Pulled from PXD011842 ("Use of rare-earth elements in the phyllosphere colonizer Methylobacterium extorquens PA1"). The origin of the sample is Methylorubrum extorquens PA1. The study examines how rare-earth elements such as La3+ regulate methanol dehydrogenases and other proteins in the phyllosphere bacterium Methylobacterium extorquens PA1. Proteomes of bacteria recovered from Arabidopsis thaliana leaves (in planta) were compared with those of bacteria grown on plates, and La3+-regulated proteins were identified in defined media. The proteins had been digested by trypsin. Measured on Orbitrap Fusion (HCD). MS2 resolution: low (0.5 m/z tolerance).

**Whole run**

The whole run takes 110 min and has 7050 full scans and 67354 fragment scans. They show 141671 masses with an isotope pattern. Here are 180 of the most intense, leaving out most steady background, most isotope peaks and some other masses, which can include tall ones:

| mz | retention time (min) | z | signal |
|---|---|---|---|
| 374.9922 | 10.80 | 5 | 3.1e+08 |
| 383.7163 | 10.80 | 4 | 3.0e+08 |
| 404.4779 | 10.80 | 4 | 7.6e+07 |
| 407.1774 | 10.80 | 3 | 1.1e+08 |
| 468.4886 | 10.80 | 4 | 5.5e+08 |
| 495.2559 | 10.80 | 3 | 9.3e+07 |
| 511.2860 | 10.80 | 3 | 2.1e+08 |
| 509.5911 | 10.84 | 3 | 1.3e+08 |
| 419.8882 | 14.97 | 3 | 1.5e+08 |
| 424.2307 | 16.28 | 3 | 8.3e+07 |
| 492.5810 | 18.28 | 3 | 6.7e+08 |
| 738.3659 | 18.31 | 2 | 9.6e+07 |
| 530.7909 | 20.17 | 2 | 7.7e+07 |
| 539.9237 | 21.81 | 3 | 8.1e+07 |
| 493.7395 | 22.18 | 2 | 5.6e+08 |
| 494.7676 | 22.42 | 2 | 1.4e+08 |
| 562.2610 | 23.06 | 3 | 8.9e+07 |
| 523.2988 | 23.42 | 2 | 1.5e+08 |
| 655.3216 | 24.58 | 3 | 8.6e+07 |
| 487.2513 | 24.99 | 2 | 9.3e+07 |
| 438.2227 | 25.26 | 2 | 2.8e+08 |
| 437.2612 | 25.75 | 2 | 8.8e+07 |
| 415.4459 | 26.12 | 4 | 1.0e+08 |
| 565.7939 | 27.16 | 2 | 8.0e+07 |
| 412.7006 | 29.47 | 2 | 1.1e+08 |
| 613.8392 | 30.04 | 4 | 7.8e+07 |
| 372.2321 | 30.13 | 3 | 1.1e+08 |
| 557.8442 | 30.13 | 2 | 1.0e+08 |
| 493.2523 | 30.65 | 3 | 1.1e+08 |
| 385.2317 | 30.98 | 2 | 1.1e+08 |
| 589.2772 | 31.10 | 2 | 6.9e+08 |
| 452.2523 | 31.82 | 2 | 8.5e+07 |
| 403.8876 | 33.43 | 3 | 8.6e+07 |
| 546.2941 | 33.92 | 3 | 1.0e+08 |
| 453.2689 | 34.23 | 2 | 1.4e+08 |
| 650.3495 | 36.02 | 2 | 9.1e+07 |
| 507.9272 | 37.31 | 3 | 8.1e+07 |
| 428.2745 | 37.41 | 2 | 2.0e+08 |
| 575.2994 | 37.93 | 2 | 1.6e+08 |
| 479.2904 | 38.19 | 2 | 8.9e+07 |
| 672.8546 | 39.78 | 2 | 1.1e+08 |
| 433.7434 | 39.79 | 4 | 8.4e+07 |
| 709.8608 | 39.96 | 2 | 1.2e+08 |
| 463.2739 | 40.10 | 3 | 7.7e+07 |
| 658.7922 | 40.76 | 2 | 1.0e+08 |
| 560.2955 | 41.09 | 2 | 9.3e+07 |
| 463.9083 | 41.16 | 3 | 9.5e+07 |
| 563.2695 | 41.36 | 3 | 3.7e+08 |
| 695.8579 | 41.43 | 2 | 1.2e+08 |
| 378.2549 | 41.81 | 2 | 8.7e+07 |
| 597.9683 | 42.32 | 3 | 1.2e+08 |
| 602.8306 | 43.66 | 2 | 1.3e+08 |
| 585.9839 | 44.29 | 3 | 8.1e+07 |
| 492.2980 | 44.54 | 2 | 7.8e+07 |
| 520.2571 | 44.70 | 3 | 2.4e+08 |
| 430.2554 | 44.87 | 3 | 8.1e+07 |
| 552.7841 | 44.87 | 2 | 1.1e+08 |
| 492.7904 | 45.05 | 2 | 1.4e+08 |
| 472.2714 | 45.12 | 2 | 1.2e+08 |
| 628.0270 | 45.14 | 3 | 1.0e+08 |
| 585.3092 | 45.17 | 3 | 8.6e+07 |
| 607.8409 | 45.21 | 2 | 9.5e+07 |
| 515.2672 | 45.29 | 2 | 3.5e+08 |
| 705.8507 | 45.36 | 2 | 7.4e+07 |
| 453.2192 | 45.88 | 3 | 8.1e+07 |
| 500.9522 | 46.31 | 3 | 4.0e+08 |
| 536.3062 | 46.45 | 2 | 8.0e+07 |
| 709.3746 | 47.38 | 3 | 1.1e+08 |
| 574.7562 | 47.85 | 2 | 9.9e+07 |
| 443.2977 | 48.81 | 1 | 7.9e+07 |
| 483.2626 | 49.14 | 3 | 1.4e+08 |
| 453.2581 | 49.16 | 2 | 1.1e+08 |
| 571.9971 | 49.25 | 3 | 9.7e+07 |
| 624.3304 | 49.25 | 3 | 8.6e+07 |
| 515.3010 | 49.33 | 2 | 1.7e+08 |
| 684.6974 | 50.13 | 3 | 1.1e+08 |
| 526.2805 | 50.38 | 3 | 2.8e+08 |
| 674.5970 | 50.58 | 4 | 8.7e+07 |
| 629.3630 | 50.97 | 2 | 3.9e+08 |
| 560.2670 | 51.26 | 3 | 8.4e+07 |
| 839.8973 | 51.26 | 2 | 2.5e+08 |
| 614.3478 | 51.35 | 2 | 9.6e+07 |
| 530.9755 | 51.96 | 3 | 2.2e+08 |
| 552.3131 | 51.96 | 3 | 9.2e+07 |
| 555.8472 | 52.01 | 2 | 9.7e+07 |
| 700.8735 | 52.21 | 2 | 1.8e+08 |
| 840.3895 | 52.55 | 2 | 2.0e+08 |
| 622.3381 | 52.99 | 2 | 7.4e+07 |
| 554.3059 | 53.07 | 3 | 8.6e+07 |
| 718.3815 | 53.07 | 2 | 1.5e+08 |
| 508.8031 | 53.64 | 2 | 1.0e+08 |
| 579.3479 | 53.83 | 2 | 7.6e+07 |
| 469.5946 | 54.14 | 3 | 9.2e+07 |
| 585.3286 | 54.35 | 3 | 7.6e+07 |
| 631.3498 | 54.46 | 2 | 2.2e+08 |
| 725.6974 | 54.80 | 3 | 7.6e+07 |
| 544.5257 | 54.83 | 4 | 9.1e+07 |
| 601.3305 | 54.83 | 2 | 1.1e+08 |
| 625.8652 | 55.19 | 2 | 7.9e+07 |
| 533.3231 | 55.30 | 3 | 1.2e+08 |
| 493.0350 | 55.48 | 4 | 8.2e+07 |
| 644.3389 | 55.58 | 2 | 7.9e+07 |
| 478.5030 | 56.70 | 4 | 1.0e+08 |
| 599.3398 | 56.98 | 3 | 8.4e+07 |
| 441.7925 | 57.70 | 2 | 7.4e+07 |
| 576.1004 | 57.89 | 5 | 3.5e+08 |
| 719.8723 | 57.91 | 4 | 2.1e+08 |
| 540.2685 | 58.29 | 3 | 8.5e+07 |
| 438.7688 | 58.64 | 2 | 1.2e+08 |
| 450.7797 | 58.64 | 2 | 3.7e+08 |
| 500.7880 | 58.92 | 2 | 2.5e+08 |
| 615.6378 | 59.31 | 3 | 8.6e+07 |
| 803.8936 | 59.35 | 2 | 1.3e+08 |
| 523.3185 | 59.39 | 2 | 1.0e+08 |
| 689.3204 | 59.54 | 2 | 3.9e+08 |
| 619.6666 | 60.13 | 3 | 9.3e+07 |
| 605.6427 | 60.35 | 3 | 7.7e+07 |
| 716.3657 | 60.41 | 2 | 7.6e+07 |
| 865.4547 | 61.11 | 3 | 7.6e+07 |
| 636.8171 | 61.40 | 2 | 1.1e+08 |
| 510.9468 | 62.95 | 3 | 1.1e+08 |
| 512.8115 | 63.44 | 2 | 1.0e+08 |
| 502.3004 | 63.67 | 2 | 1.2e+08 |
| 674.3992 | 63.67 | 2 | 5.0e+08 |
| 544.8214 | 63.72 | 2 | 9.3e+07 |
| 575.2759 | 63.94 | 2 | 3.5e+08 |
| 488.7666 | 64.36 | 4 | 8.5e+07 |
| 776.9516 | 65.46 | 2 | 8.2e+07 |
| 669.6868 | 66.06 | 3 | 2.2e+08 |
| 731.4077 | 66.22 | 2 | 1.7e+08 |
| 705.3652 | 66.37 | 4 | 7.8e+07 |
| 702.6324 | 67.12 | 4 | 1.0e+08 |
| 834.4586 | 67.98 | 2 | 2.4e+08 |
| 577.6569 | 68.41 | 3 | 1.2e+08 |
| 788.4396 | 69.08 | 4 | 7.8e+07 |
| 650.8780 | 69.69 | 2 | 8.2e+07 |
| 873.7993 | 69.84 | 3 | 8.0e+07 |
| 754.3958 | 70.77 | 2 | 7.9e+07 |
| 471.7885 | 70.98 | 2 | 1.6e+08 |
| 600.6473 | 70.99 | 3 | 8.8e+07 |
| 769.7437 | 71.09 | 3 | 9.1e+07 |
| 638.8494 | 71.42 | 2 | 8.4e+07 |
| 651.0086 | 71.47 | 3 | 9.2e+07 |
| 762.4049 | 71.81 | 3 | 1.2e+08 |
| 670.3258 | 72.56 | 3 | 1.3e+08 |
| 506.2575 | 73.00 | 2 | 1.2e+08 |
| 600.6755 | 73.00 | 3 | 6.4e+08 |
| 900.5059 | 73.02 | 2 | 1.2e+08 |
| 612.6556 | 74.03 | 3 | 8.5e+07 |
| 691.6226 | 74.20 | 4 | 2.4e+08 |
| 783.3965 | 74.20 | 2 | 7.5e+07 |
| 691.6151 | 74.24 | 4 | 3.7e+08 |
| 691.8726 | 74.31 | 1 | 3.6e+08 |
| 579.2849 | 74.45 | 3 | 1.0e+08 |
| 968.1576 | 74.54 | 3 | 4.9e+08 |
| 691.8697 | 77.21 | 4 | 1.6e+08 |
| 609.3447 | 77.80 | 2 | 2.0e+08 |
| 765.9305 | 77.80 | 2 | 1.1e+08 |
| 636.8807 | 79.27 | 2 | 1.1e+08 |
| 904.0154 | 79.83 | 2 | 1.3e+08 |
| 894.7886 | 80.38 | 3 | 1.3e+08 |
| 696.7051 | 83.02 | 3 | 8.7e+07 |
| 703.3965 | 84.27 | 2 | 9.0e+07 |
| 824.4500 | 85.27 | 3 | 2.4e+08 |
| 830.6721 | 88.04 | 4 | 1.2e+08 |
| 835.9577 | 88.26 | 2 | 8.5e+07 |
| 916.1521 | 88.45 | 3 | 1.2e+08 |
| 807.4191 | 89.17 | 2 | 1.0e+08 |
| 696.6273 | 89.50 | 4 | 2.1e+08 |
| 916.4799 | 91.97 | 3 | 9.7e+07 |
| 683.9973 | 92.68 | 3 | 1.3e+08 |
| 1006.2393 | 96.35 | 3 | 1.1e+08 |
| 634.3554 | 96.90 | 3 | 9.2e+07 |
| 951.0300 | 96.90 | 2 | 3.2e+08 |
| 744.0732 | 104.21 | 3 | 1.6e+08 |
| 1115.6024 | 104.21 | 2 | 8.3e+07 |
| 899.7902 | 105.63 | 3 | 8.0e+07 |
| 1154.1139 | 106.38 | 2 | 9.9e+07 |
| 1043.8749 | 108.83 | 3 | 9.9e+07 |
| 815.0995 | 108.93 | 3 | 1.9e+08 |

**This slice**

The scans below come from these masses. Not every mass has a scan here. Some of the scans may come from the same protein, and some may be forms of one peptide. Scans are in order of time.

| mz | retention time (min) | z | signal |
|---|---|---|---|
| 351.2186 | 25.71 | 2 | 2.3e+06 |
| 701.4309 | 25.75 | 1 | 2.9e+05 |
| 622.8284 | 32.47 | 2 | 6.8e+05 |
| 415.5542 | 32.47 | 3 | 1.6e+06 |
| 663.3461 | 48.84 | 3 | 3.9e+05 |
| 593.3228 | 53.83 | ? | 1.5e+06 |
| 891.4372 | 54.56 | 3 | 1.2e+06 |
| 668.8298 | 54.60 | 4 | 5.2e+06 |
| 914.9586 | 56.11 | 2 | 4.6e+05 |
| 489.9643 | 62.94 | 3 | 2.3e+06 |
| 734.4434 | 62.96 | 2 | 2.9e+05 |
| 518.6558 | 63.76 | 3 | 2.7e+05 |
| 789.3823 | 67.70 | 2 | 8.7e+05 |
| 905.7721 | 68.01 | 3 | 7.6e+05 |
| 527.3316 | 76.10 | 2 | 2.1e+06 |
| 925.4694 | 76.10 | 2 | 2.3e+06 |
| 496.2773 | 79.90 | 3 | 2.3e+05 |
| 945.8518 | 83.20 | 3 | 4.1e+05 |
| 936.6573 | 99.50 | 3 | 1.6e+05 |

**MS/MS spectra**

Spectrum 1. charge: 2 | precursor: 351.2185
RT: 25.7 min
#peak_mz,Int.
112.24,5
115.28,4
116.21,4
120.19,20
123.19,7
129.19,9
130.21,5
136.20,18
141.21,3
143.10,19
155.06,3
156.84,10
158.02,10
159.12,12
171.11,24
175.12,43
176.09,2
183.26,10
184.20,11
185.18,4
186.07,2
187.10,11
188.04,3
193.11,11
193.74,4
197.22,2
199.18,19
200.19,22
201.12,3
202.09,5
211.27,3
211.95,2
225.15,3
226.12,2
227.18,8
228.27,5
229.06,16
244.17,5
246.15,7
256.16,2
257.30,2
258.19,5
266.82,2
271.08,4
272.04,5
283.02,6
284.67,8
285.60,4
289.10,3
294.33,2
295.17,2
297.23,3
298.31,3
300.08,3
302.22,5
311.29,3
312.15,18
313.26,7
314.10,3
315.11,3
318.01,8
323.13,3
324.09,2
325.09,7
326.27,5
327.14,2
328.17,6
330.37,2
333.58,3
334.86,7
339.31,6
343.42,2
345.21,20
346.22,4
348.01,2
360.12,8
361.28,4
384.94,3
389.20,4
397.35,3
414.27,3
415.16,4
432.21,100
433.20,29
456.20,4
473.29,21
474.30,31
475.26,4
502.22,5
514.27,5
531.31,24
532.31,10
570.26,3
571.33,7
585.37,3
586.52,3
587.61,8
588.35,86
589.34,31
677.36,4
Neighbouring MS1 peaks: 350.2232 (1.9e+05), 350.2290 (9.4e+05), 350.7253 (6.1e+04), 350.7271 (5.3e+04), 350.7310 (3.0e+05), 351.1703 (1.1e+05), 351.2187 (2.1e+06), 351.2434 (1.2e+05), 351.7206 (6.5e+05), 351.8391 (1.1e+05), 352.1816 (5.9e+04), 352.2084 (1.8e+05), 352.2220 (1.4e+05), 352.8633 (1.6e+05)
Best match: LGVSVAR - almost certain
From: AMP-binding protein (KEC54_12170, A0AAX3WL43, Methylorubrum extorquens)
Ions assigned: {"a2": 143.10, "b2": 171.11, "y1": 175.12, "y2": 246.15, "y3-NH3": 328.17, "y3": 345.21, "y4-H2O": 414.27, "y4": 432.21, "y4 iso1": 433.20, "b5": 456.20, "y5": 531.31, "y5 iso1": 532.31, "y6-NH3": 571.33, "y6": 588.35, "y6 iso1": 589.34}

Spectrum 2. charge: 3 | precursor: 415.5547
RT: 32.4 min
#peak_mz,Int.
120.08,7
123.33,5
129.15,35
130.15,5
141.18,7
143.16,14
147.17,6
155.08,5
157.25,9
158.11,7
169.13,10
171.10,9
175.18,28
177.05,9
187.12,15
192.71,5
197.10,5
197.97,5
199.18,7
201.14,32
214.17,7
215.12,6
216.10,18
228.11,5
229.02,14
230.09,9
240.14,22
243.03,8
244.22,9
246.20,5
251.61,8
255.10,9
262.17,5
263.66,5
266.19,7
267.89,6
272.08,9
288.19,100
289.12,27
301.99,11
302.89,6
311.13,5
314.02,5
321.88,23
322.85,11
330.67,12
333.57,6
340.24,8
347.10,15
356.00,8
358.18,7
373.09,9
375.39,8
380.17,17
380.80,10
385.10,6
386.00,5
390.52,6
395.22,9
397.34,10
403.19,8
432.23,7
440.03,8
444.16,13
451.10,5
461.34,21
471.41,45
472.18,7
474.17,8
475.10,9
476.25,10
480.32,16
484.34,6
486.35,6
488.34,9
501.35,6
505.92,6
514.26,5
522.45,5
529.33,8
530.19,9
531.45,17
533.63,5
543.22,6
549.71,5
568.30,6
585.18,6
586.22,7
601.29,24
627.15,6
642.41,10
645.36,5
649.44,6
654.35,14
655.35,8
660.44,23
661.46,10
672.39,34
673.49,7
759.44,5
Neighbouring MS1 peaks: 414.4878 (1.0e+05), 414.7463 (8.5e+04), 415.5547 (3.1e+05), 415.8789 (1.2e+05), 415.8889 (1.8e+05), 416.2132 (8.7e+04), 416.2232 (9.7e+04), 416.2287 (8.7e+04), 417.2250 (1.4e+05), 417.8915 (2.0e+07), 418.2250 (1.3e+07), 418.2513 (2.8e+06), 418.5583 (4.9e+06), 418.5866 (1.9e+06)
Best match: EGVEAVEKDIR - almost certain
From: AMP-binding protein (KEC54_12170, A0AAX3WL43, Methylorubrum extorquens)
Ions assigned: {"b2-H2O": 169.13, "y1": 175.18, "b2": 187.12, "y2": 288.19, "y5 2+": 330.67, "y3": 403.19, "y8-H2O 2+": 471.41, "y8 2+": 480.32, "b5": 486.35, "y9 2+": 530.19, "y4": 531.45, "y5": 660.44, "y5 iso1": 661.46, "y6": 759.44}

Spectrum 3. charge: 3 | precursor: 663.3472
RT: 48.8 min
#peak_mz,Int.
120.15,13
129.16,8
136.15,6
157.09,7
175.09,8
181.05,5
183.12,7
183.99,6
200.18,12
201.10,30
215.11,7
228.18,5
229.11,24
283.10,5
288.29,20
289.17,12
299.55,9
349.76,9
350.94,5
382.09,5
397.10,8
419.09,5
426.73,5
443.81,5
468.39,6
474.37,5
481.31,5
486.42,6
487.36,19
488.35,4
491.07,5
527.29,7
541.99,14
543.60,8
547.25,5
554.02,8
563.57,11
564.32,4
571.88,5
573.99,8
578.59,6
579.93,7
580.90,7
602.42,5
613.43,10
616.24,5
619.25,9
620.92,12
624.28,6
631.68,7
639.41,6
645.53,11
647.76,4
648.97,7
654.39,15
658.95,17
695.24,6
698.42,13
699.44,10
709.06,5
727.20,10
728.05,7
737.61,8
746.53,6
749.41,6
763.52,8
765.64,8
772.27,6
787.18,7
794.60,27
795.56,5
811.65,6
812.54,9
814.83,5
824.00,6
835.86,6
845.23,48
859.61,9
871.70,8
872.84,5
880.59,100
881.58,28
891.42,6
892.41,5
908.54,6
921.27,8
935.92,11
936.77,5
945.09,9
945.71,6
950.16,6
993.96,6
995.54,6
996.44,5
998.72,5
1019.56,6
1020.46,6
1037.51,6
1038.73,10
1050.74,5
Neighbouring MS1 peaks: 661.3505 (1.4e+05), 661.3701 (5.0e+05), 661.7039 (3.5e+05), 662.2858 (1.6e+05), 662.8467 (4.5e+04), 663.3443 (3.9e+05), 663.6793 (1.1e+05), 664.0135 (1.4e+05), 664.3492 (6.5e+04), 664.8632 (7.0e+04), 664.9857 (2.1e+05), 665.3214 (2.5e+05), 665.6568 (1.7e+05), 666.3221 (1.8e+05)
Best match: VEATGSRPAEVGAFELAQR - almost certain
From: Flagellar motor protein MotB (KEC54_17610, A0AAX3WA65, Methylorubrum extorquens)
Ions assigned: {"imm. F": 120.15, "y1": 175.09, "a2": 201.10, "b2": 229.11, "y4": 487.36, "y4 iso1": 488.35, "b6-H2O": 527.29, "b13 2+": 613.43, "y5": 616.24, "y6": 763.52, "y15 2+": 794.60, "y16 2+": 845.23, "y17 2+": 880.59, "y8": 891.42, "y18 2+": 945.09}

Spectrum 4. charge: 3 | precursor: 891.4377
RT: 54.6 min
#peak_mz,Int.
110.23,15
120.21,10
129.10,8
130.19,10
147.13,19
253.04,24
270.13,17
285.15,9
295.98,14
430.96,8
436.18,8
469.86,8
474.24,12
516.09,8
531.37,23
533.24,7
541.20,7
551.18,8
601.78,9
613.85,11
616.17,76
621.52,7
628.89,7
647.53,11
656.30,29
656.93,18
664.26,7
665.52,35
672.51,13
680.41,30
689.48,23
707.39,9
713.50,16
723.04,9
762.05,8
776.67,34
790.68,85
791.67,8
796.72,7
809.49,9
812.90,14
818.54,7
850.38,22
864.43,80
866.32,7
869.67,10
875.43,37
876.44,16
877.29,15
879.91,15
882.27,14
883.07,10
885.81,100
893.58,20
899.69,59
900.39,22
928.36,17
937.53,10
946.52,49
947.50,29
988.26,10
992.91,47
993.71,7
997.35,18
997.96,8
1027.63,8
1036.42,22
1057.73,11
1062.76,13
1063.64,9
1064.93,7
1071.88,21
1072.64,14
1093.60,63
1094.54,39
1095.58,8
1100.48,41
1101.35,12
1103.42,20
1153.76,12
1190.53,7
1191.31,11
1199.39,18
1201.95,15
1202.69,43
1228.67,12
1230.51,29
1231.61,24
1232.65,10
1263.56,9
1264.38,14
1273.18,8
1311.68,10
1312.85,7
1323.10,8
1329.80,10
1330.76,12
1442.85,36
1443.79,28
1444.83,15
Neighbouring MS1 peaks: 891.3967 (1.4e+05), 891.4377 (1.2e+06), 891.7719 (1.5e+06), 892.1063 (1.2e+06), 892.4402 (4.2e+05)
Best match: LRPTPDEGAGSFTLHFAGESAGPTEK - almost certain
From: AMP-binding protein (KEC54_12170, A0AAX3WL43, Methylorubrum extorquens)
Ions assigned: {"imm. H": 110.23, "imm. F": 120.21, "y1-NH3": 130.19, "y1": 147.13, "b2": 270.13, "y4": 474.24, "y5": 531.37, "b11 2+": 541.20, "y12 2+ or y19-H2O 3+": 616.17, "b13 2+": 665.52, "y13 2+": 672.51, "b6": 680.41, "y7": 689.48, "y14 2+": 723.04, "b15 2+": 790.68, "y15 2+": 796.72, "b7": 809.49, "y8": 818.54, "y9": 875.43, "y9 iso1": 876.44, "parent-H2O 3+": 885.81, "b17 2+": 899.69, "b9": 937.53, "y10": 946.52, "y10 iso1": 947.50, "b19 2+": 992.91, "y20 2+": 997.35, "b21-H2O 2+": 1062.76, "b21 2+": 1071.88, "y11": 1093.60, "y11 iso1": 1094.54, "b22 2+": 1100.48, "y22 2+": 1103.42, "y23 2+": 1153.76, "b24 2+": 1199.39, "b12": 1228.67, "y12": 1230.51, "y12 iso1": 1231.61, "b25 2+": 1263.56, "b13-H2O": 1311.68, "b13-H2O iso1": 1312.85, "b13": 1329.80, "b14": 1442.85, "b14 iso1": 1443.79}

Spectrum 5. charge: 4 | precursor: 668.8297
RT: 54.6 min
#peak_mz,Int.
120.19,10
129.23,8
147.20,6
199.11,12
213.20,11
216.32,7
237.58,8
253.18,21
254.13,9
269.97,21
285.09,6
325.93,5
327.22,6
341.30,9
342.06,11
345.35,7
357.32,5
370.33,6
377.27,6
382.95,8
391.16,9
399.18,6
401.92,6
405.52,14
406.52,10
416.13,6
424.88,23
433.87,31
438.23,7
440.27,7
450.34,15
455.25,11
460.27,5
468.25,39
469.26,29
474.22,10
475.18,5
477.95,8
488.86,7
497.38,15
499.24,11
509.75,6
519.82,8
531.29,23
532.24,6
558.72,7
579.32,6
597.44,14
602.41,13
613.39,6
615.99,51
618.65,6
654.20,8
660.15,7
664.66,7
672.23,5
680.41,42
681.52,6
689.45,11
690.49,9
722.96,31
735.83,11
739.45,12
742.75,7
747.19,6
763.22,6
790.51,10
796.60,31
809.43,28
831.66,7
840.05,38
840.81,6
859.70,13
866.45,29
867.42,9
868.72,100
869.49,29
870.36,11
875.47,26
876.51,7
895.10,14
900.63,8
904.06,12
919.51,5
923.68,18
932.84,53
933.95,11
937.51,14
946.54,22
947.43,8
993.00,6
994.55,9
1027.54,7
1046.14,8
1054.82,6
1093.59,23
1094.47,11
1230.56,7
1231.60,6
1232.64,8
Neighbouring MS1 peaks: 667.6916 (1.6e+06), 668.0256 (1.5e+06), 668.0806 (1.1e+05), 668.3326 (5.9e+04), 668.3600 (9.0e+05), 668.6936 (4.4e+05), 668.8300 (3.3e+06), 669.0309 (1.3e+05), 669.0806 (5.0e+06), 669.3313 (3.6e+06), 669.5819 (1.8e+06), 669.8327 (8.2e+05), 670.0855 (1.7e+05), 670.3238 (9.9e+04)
The same neutral mass as scan 4, in a different charge state and at about the same time. Shared peaks include scan 4's y5, y7, y9, y10, y11, y12, y14 2+ and y15 2+.
Best match: LRPTPDEGAGSFTLHFAGESAGPTEK - almost certain
From: AMP-binding protein (KEC54_12170, A0AAX3WL43, Methylorubrum extorquens)
Ions assigned: {"imm. F": 120.19, "y1": 147.20, "b2-NH3": 253.18, "y3": 377.27, "b7 2+": 405.52, "b8 2+": 433.87, "y9 2+": 438.23, "a4": 440.27, "b4-H2O": 450.34, "b4": 468.25, "y4": 474.22, "y5": 531.29, "y5 iso1": 532.24, "y6": 602.41, "y12 2+": 615.99, "b6": 680.41, "b6 iso1": 681.52, "y7": 689.45, "y14 2+": 722.96, "y22 3+": 735.83, "b15 2+": 790.51, "y15 2+": 796.60, "b7": 809.43, "y16 2+": 840.05, "b8": 866.45, "b8 iso1": 867.42, "y17 2+": 868.72, "y9": 875.47, "y9 iso1": 876.51, "y18-H2O 2+": 895.10, "y18 2+": 904.06, "y19 2+": 932.84, "b9": 937.51, "y10": 946.54, "y10 iso1": 947.43, "b10": 994.55, "y11": 1093.59, "y11 iso1": 1094.47, "y12": 1230.56, "y12 iso1": 1231.60}

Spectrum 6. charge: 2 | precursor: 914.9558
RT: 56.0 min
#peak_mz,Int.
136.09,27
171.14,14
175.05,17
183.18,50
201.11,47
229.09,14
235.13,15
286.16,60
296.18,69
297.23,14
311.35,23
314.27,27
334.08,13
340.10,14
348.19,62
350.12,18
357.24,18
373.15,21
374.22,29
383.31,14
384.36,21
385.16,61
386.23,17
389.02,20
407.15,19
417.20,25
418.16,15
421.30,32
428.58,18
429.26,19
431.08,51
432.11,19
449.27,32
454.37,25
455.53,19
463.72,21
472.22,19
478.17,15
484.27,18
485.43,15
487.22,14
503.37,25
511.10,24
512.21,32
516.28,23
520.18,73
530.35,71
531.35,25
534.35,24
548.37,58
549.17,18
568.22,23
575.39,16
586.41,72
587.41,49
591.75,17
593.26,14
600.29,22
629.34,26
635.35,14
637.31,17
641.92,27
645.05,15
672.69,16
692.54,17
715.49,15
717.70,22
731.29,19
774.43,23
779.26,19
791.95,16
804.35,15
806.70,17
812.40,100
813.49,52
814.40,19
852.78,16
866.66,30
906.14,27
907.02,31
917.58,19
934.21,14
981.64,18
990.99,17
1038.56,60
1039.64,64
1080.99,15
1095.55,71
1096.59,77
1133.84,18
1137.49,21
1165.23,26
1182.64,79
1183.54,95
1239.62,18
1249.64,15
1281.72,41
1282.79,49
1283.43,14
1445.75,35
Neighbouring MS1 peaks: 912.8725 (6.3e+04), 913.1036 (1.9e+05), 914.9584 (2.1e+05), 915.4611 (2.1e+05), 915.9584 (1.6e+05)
Best match: VTLAYVSGPEPEPDQAR - almost certain
From: Uncharacterized protein (TK0001_5772, A0A2N9AYC5, Methylorubrum extorquens)
Ions assigned: {"imm. Y": 136.09, "y1": 175.05, "b2-H2O": 183.18, "b2": 201.11, "y2-NH3": 229.09, "a3": 286.16, "b3-H2O": 296.18, "b3": 314.27, "a4 or y3-NH3": 357.24, "y3": 374.22, "b4": 385.16, "b4 iso1": 386.23, "y4-NH3": 472.22, "b5-H2O": 530.35, "b5-H2O iso1": 531.35, "b5": 548.37, "y5": 586.41, "b6-H2O": 629.34, "y6": 715.49, "y7": 812.40, "y7 iso1": 813.49, "parent-H2O 2+": 906.14, "y9": 1038.56, "y10": 1095.55, "b11-H2O": 1096.59, "y11": 1182.64, "y12": 1281.72}

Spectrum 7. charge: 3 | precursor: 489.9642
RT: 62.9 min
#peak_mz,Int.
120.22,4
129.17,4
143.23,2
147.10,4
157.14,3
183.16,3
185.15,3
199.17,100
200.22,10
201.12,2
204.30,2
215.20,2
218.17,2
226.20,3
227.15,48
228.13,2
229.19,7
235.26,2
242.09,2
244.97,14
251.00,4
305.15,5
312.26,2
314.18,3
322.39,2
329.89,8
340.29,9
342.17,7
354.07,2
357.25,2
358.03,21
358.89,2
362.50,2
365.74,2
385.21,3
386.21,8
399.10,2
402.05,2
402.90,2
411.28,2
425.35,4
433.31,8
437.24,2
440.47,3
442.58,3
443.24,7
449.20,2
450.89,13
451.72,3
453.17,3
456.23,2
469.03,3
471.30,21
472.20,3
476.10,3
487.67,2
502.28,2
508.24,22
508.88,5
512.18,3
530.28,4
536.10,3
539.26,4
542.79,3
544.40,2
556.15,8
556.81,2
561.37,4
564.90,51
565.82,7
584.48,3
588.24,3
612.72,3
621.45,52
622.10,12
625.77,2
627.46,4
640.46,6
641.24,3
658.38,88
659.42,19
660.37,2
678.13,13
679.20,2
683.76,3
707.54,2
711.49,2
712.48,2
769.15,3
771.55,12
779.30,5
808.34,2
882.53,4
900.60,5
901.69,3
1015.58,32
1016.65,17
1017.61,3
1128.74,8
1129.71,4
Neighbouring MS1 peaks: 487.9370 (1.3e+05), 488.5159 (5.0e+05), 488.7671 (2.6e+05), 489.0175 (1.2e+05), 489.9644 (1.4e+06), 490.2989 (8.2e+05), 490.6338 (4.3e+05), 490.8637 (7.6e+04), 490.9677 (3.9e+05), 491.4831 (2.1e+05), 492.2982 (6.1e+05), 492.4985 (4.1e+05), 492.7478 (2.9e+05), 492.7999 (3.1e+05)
Best match: ILILDEIPKGATGK - almost certain
From: AMP-binding protein (KEC54_12170, A0AAX3WL43, Methylorubrum extorquens)
Ions assigned: {"y1-H2O": 129.17, "y1": 147.10, "a2": 199.17, "y2": 204.30, "b2": 227.15, "y3": 305.15, "a3": 312.26, "y7 2+": 329.89, "b3": 340.29, "y5": 433.31, "y9 2+": 450.89, "y10 2+": 508.24, "y6": 561.37, "y11 2+": 564.90, "y12 2+": 621.45, "y7-H2O": 640.46, "y7": 658.38, "y7 iso1": 659.42, "y13 2+": 678.13, "y8": 771.55, "y9": 900.60, "y9 iso1": 901.69, "y10": 1015.58, "y10 iso1": 1016.65, "y11": 1128.74, "y11 iso1": 1129.71}

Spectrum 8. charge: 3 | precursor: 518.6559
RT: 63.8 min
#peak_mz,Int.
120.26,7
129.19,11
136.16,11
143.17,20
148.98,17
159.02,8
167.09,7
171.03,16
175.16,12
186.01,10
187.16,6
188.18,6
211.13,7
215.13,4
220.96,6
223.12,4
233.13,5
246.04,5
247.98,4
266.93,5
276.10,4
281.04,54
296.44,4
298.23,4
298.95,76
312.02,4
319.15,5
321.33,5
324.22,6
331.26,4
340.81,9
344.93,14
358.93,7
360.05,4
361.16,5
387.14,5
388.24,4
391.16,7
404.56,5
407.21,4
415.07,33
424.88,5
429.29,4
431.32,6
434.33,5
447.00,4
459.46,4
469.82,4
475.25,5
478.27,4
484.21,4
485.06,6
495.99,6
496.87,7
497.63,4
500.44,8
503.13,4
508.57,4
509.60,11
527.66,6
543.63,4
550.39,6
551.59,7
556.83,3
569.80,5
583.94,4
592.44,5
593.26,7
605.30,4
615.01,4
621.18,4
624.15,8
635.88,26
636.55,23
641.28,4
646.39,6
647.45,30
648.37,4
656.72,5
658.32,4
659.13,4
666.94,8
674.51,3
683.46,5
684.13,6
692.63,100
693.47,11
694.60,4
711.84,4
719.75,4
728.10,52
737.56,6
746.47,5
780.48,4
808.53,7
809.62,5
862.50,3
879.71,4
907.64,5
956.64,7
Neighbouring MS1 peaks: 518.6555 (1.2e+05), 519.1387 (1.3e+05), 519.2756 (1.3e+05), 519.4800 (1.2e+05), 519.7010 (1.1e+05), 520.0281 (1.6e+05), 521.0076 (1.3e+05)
Best match: VALSARPIVPYVLR - almost certain
From: Flagellar motor protein MotB (KEC54_17610, A0AAX3WA65, Methylorubrum extorquens)
Ions assigned: {"imm. Y": 136.16, "a2": 143.17, "b2": 171.03, "y1": 175.16, "y4": 550.39, "y11 2+": 635.88, "y5": 647.45, "y5 iso1": 648.37, "y12 2+": 692.63, "y13 2+": 728.10, "y6": 746.47, "b8": 808.53, "b9": 907.64, "y8": 956.64}

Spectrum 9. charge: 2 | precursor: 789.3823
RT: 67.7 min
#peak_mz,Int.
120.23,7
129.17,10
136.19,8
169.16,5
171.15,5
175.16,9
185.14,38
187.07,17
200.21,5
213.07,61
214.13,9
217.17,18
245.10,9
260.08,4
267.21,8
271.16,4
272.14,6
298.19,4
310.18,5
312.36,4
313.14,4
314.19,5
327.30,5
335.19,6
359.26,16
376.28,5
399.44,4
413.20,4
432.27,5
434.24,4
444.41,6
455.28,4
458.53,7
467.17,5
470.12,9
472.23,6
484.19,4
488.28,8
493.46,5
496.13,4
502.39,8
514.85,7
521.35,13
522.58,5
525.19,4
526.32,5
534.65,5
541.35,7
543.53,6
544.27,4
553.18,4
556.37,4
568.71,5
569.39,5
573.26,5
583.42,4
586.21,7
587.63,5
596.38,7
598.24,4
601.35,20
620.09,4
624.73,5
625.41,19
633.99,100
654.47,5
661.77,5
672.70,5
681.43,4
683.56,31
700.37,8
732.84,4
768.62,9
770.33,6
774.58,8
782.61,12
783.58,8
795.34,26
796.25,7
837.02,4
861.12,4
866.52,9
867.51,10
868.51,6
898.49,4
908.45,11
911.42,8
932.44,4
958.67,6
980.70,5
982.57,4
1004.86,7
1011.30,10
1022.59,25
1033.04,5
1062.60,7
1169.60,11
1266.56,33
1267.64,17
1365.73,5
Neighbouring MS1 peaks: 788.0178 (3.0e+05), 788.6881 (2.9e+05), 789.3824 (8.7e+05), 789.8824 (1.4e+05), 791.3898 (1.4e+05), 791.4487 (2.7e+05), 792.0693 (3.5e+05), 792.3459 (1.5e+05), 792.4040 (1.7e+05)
Best match: IVVPFNINC(cam)GEC(cam)R - almost certain
From: Glutathione-dependent formaldehyde dehydrogenase (BK022_08700, A0A1S1P1W9, Methylorubrum extorquens)
Ions assigned: {"imm. F": 120.23, "y1": 175.16, "a2": 185.14, "b2": 213.07, "b3": 312.36, "y2": 335.19, "y4": 521.35, "b5": 556.37, "y10 2+": 633.99, "y5": 681.43, "y11 2+": 683.56, "b7": 783.58, "y6": 795.34, "y6 iso1": 796.25, "y7": 908.45, "y8": 1022.59, "y9": 1169.60, "y10": 1266.56, "y10 iso1": 1267.64, "y11": 1365.73}

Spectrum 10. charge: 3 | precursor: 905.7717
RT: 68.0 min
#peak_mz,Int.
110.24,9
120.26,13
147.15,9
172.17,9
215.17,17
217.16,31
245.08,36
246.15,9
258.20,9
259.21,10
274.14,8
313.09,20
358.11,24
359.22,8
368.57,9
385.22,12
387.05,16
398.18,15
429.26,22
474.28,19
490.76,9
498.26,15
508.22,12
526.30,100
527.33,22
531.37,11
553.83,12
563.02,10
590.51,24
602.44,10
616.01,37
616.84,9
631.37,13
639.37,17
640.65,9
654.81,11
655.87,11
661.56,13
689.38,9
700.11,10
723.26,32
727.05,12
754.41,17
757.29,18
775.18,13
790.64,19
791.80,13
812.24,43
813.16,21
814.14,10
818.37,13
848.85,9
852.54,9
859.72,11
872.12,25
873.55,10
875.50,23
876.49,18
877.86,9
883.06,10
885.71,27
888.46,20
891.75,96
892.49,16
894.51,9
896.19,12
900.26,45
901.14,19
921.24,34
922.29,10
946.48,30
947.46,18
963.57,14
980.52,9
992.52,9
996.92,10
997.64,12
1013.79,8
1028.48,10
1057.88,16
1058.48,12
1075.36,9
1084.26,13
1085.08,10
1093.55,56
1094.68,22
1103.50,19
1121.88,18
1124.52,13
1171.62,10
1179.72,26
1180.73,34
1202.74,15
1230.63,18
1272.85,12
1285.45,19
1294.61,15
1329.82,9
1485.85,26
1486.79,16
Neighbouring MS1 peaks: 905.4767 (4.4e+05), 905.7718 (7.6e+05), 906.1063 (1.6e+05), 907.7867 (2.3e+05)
Compared with scan 4, this peptide measures about 43.00 Da heavier. The peaks in common include scan 4's y5, y7, y8, y9, y10, y11, y12 and y20 2+. Shifted by that mass, divided by the ion's charge: that scan's b2 to 313.09, b7 to 852.54, b9 to 980.52, b11 2+ to 563.02, b14 to 1485.85.
Best match: (carb)-LRPTPDEGAGSFTLHFAGESAGPTEK - about even
From: AMP-binding protein (KEC54_12170, A0AAX3WL43, Methylorubrum extorquens), if the peptide is right
Ions assigned: {"imm. H": 110.24, "imm. F": 120.26, "y1": 147.15, "y2-H2O": 258.20, "b2": 313.09, "y4": 474.28, "b9 2+": 490.76, "y5": 531.37, "b11 2+": 563.02, "y6": 602.44, "y12 2+": 616.01, "y7": 689.38, "b6 or y14 2+": 723.26, "b15 2+": 812.24, "y8": 818.37, "b7": 852.54, "y9": 875.50, "b16 2+": 885.71, "b8-NH3": 892.49, "b17 2+": 921.24, "y10": 946.48, "y10 iso1": 947.46, "b9-NH3": 963.57, "b9": 980.52, "y20 2+": 996.92, "b20 2+": 1057.88, "y11": 1093.55, "y11 iso1": 1094.68, "b22 2+": 1121.88, "b11": 1124.52, "y12": 1230.63, "b25 2+": 1285.45, "b14": 1485.85, "b14 iso1": 1486.79}

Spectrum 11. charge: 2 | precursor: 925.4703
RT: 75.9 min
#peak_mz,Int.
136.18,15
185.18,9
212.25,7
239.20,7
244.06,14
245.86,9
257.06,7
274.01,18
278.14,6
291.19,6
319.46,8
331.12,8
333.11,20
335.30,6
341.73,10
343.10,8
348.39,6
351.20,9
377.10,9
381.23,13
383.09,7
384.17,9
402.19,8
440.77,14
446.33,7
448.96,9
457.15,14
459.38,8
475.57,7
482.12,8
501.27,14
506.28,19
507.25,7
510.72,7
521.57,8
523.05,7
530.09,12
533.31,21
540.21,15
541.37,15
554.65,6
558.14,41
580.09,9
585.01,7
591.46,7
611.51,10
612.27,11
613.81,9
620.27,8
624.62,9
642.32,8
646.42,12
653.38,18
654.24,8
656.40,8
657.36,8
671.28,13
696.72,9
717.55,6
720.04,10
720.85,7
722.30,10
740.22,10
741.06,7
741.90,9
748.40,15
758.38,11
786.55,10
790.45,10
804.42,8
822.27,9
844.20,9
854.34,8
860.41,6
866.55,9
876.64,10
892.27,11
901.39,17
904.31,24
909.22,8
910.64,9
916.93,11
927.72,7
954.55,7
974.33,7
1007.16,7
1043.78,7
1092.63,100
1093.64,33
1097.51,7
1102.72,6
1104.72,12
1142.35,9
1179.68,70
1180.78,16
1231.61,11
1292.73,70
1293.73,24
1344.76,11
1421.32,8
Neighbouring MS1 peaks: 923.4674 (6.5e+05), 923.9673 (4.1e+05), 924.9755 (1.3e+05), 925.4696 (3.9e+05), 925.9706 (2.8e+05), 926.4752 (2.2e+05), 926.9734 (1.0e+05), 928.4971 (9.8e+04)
Best match: TGDQGVLSPEGYLSITGR - almost certain
From: AMP-binding protein (KEC54_12170, A0AAX3WL43, Methylorubrum extorquens)
Ions assigned: {"imm. Y": 136.18, "b3-NH3": 257.06, "b3": 274.01, "y3": 333.11, "b4-H2O": 384.17, "b4": 402.19, "y4": 446.33, "b5": 459.38, "a6": 530.09, "y5": 533.31, "b6-H2O": 540.21, "b6-NH3": 541.37, "b6": 558.14, "y6": 646.42, "b7-H2O": 653.38, "b7": 671.28, "b8-H2O": 740.22, "b8": 758.38, "y8": 866.55, "y10": 1092.63, "y10 iso1": 1093.64, "y11": 1179.68, "y11 iso1": 1180.78, "y12": 1292.73, "y12 iso1": 1293.73}

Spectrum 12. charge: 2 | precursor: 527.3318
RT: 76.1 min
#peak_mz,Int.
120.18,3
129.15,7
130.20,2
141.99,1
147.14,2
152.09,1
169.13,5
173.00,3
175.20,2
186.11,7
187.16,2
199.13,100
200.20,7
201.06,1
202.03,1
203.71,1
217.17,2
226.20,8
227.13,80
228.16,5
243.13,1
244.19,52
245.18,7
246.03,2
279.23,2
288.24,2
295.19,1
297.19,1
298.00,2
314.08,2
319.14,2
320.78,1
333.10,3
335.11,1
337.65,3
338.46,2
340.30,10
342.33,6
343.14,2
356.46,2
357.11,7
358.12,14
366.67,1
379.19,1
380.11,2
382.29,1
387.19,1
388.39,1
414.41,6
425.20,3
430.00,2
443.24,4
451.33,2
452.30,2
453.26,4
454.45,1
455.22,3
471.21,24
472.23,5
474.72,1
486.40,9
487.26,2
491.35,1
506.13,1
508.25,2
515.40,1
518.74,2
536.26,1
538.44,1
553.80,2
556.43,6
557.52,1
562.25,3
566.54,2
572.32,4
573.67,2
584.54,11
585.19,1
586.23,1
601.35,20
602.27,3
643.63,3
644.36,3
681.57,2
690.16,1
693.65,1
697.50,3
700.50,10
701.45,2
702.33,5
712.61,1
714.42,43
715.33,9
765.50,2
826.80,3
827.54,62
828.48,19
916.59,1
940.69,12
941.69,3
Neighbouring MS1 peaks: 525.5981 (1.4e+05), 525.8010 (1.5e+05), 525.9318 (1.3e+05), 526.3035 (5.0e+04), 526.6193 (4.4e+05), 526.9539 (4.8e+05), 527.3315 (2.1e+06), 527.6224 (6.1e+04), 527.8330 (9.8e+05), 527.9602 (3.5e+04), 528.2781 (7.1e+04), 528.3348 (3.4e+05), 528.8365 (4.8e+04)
Compared with scan 7, the neutral mass is about 414.22 Da lighter. Recurring here: scan 7's b2, b3 and y1. Moved by the same mass, divided by the ion's charge: scan 7's y7 to 244.19 (y2 here), y9 to 486.40 (y4 here), y10 to 601.35 (y5 here), y11 to 714.42 (y6 here), y11 2+ to 358.12 (y6 2+ here).
Best match: ILILDEIPK - almost certain
From: AMP-binding protein (KEC54_12170, A0AAX3WL43, Methylorubrum extorquens)
Ions assigned: {"y1-H2O": 129.15, "y1": 147.14, "a2": 199.13, "y2-H2O": 226.20, "b2": 227.13, "y2": 244.19, "b3": 340.30, "y6 2+": 358.12, "y7 2+": 414.41, "b4": 453.26, "b4 iso1": 454.45, "y8 2+": 471.21, "y4": 486.40, "y4 iso1": 487.26, "y5": 601.35, "y5 iso1": 602.27, "y6": 714.42, "y6 iso1": 715.33, "y7": 827.54, "y7 iso1": 828.48, "y8": 940.69, "y8 iso1": 941.69}

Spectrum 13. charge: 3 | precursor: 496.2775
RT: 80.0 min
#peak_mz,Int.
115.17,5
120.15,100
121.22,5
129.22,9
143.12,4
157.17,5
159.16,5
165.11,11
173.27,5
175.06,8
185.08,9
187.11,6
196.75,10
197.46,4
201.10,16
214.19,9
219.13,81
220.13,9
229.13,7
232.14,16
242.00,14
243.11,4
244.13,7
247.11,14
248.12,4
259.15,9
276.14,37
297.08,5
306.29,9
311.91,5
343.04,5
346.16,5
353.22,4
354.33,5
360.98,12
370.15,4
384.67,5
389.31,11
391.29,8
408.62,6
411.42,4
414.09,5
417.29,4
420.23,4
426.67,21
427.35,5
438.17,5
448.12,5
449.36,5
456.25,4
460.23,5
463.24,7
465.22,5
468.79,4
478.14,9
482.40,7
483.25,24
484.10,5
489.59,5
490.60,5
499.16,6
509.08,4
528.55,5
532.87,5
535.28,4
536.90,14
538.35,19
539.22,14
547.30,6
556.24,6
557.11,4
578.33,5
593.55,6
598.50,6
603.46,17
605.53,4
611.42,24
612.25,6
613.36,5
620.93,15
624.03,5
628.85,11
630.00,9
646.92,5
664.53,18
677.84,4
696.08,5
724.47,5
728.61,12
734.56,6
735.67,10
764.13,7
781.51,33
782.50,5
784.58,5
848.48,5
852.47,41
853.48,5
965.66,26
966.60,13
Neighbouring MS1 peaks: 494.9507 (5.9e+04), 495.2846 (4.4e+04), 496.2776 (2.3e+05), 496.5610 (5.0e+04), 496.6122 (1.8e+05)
Best match: FVFQLAGLLHEGR - almost certain
From: Flagellar motor protein MotB (KEC54_17610, A0AAX3WA65, Methylorubrum extorquens)
Ions assigned: {"imm. F": 120.15, "y1": 175.06, "y2-H2O": 214.19, "a2": 219.13, "y2": 232.14, "b2": 247.11, "y5 2+": 306.29, "y3": 360.98, "y8 2+": 426.67, "y9 2+": 483.25, "y10-H2O 2+": 538.35, "y5": 611.42, "y5 iso1": 612.25, "y11 2+": 620.93, "y6": 724.47, "y7": 781.51, "y7 iso1": 782.50, "y8": 852.47, "y8 iso1": 853.48, "y9": 965.66, "y9 iso1": 966.60}

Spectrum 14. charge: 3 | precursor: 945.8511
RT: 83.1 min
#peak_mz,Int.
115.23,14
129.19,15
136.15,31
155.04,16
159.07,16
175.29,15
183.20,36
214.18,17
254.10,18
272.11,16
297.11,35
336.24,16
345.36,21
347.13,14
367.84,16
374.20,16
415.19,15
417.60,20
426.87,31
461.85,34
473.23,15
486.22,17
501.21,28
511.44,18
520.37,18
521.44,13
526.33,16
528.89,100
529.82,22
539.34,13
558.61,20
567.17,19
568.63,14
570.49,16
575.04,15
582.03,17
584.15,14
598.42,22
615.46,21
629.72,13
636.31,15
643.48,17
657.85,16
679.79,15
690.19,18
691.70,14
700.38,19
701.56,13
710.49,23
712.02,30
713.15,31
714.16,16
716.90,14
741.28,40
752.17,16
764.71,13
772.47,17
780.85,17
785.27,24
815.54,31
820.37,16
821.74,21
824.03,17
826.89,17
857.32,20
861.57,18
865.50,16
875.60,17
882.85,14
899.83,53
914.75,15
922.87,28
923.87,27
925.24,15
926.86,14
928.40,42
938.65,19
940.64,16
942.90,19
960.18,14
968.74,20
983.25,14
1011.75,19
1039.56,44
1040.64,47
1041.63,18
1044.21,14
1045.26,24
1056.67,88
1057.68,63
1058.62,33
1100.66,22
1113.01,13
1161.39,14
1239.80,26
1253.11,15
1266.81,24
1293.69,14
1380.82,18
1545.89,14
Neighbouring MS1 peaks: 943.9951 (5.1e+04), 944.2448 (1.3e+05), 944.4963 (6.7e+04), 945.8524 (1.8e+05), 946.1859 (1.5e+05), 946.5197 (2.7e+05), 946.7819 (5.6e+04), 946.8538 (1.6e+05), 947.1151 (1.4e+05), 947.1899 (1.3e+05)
Best match: AVRPC(cam)GIVSVPGVYGGPIPVNMGAIVQK - almost certain
From: Glutathione-dependent formaldehyde dehydrogenase (BK022_08700, A0A1S1P1W9, Methylorubrum extorquens)
Ions assigned: {"y1-H2O": 129.19, "imm. Y": 136.15, "y3": 374.20, "b10 2+": 520.37, "y10 2+": 528.89, "y5": 558.61, "y6-NH3": 598.42, "y6": 615.46, "y15 2+": 772.47, "b9": 940.64, "b10": 1039.56, "y10": 1056.67, "y10 iso1": 1057.68, "y12": 1266.81, "y14": 1380.82}

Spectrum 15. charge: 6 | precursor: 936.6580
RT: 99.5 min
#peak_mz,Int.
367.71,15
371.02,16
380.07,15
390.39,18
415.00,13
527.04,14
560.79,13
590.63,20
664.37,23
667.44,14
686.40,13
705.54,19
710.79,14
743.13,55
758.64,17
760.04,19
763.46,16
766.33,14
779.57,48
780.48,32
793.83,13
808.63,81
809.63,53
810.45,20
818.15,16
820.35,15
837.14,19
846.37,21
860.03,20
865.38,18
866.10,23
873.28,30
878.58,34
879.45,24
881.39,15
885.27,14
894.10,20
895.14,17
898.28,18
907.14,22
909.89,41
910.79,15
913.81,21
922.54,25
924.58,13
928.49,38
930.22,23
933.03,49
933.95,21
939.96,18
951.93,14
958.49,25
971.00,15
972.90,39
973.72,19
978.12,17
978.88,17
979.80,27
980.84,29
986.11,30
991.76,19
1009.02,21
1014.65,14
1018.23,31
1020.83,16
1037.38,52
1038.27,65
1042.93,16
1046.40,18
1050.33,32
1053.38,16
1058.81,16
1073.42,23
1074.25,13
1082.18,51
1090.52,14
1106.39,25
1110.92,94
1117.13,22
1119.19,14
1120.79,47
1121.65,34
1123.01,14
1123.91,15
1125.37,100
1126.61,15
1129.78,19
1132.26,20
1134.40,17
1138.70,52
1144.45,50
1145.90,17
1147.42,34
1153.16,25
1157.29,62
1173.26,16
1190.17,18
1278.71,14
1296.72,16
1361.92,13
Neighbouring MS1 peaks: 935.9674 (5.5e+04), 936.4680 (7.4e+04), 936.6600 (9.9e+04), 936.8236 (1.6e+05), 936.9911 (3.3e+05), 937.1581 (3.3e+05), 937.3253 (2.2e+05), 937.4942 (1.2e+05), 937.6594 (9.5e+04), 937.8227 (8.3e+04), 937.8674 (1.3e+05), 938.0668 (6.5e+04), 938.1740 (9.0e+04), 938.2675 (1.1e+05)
Best match: no confident match

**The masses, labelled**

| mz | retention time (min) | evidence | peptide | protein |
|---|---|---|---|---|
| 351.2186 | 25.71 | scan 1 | LGVSVAR | AMP-binding protein (A0AAX3WL43) |
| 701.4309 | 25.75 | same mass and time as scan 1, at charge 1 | LGVSVAR | AMP-binding protein (A0AAX3WL43) |
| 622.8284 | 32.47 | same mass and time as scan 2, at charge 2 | EGVEAVEKDIR | AMP-binding protein (A0AAX3WL43) |
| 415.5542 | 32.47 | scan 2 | EGVEAVEKDIR | AMP-binding protein (A0AAX3WL43) |
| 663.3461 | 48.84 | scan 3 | VEATGSRPAEVGAFELAQR | Flagellar motor protein MotB (A0AAX3WA65) |
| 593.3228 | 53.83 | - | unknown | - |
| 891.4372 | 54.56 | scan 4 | LRPTPDEGAGSFTLHFAGESAGPTEK | AMP-binding protein (A0AAX3WL43) |
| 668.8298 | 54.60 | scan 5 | LRPTPDEGAGSFTLHFAGESAGPTEK | AMP-binding protein (A0AAX3WL43) |
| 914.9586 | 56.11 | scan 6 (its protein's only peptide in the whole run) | VTLAYVSGPEPEPDQAR | Uncharacterized protein (A0A2N9AYC5) (rests on one peptide) |
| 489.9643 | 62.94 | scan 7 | ILILDEIPKGATGK | AMP-binding protein (A0AAX3WL43) |
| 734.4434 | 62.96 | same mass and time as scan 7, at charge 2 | ILILDEIPKGATGK | AMP-binding protein (A0AAX3WL43) |
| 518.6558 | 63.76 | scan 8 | VALSARPIVPYVLR | Flagellar motor protein MotB (A0AAX3WA65) |
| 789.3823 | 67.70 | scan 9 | IVVPFNINC(cam)GEC(cam)R | Glutathione-dependent formaldehyde dehydrogenase (A0A1S1P1W9) |
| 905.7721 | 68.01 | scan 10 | (carb)-LRPTPDEGAGSFTLHFAGESAGPTEK (uncertain) | AMP-binding protein (A0AAX3WL43), if the peptide is right |
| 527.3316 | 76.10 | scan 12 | ILILDEIPK | AMP-binding protein (A0AAX3WL43) |
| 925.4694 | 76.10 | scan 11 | TGDQGVLSPEGYLSITGR | AMP-binding protein (A0AAX3WL43) |
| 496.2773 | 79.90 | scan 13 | FVFQLAGLLHEGR | Flagellar motor protein MotB (A0AAX3WA65) |
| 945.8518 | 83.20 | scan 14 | AVRPC(cam)GIVSVPGVYGGPIPVNMGAIVQK | Glutathione-dependent formaldehyde dehydrogenase (A0A1S1P1W9) |
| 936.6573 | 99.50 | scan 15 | unknown | - |

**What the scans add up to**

- Scans 1, 2, 4, 5, 7, 11 and 12: 6 peptides of AMP-binding protein (KEC54_12170, A0AAX3WL43, Methylorubrum extorquens). These scans cover residues 137-169, 405-422, 474-484 and 500-513 of its 526 residues. Scan 10 may belong here too.
- Scans 3, 8 and 13: 3 peptides of Flagellar motor protein MotB (KEC54_17610, A0AAX3WA65, Methylorubrum extorquens). These scans cover residues 133-151, 306-318 and 358-371 of its 668 residues.
- Scans 9 and 14: 2 peptides of Glutathione-dependent formaldehyde dehydrogenase (BK022_08700, A0A1S1P1W9, Methylorubrum extorquens). These scans cover residues 82-94 and 298-325 of its 390 residues.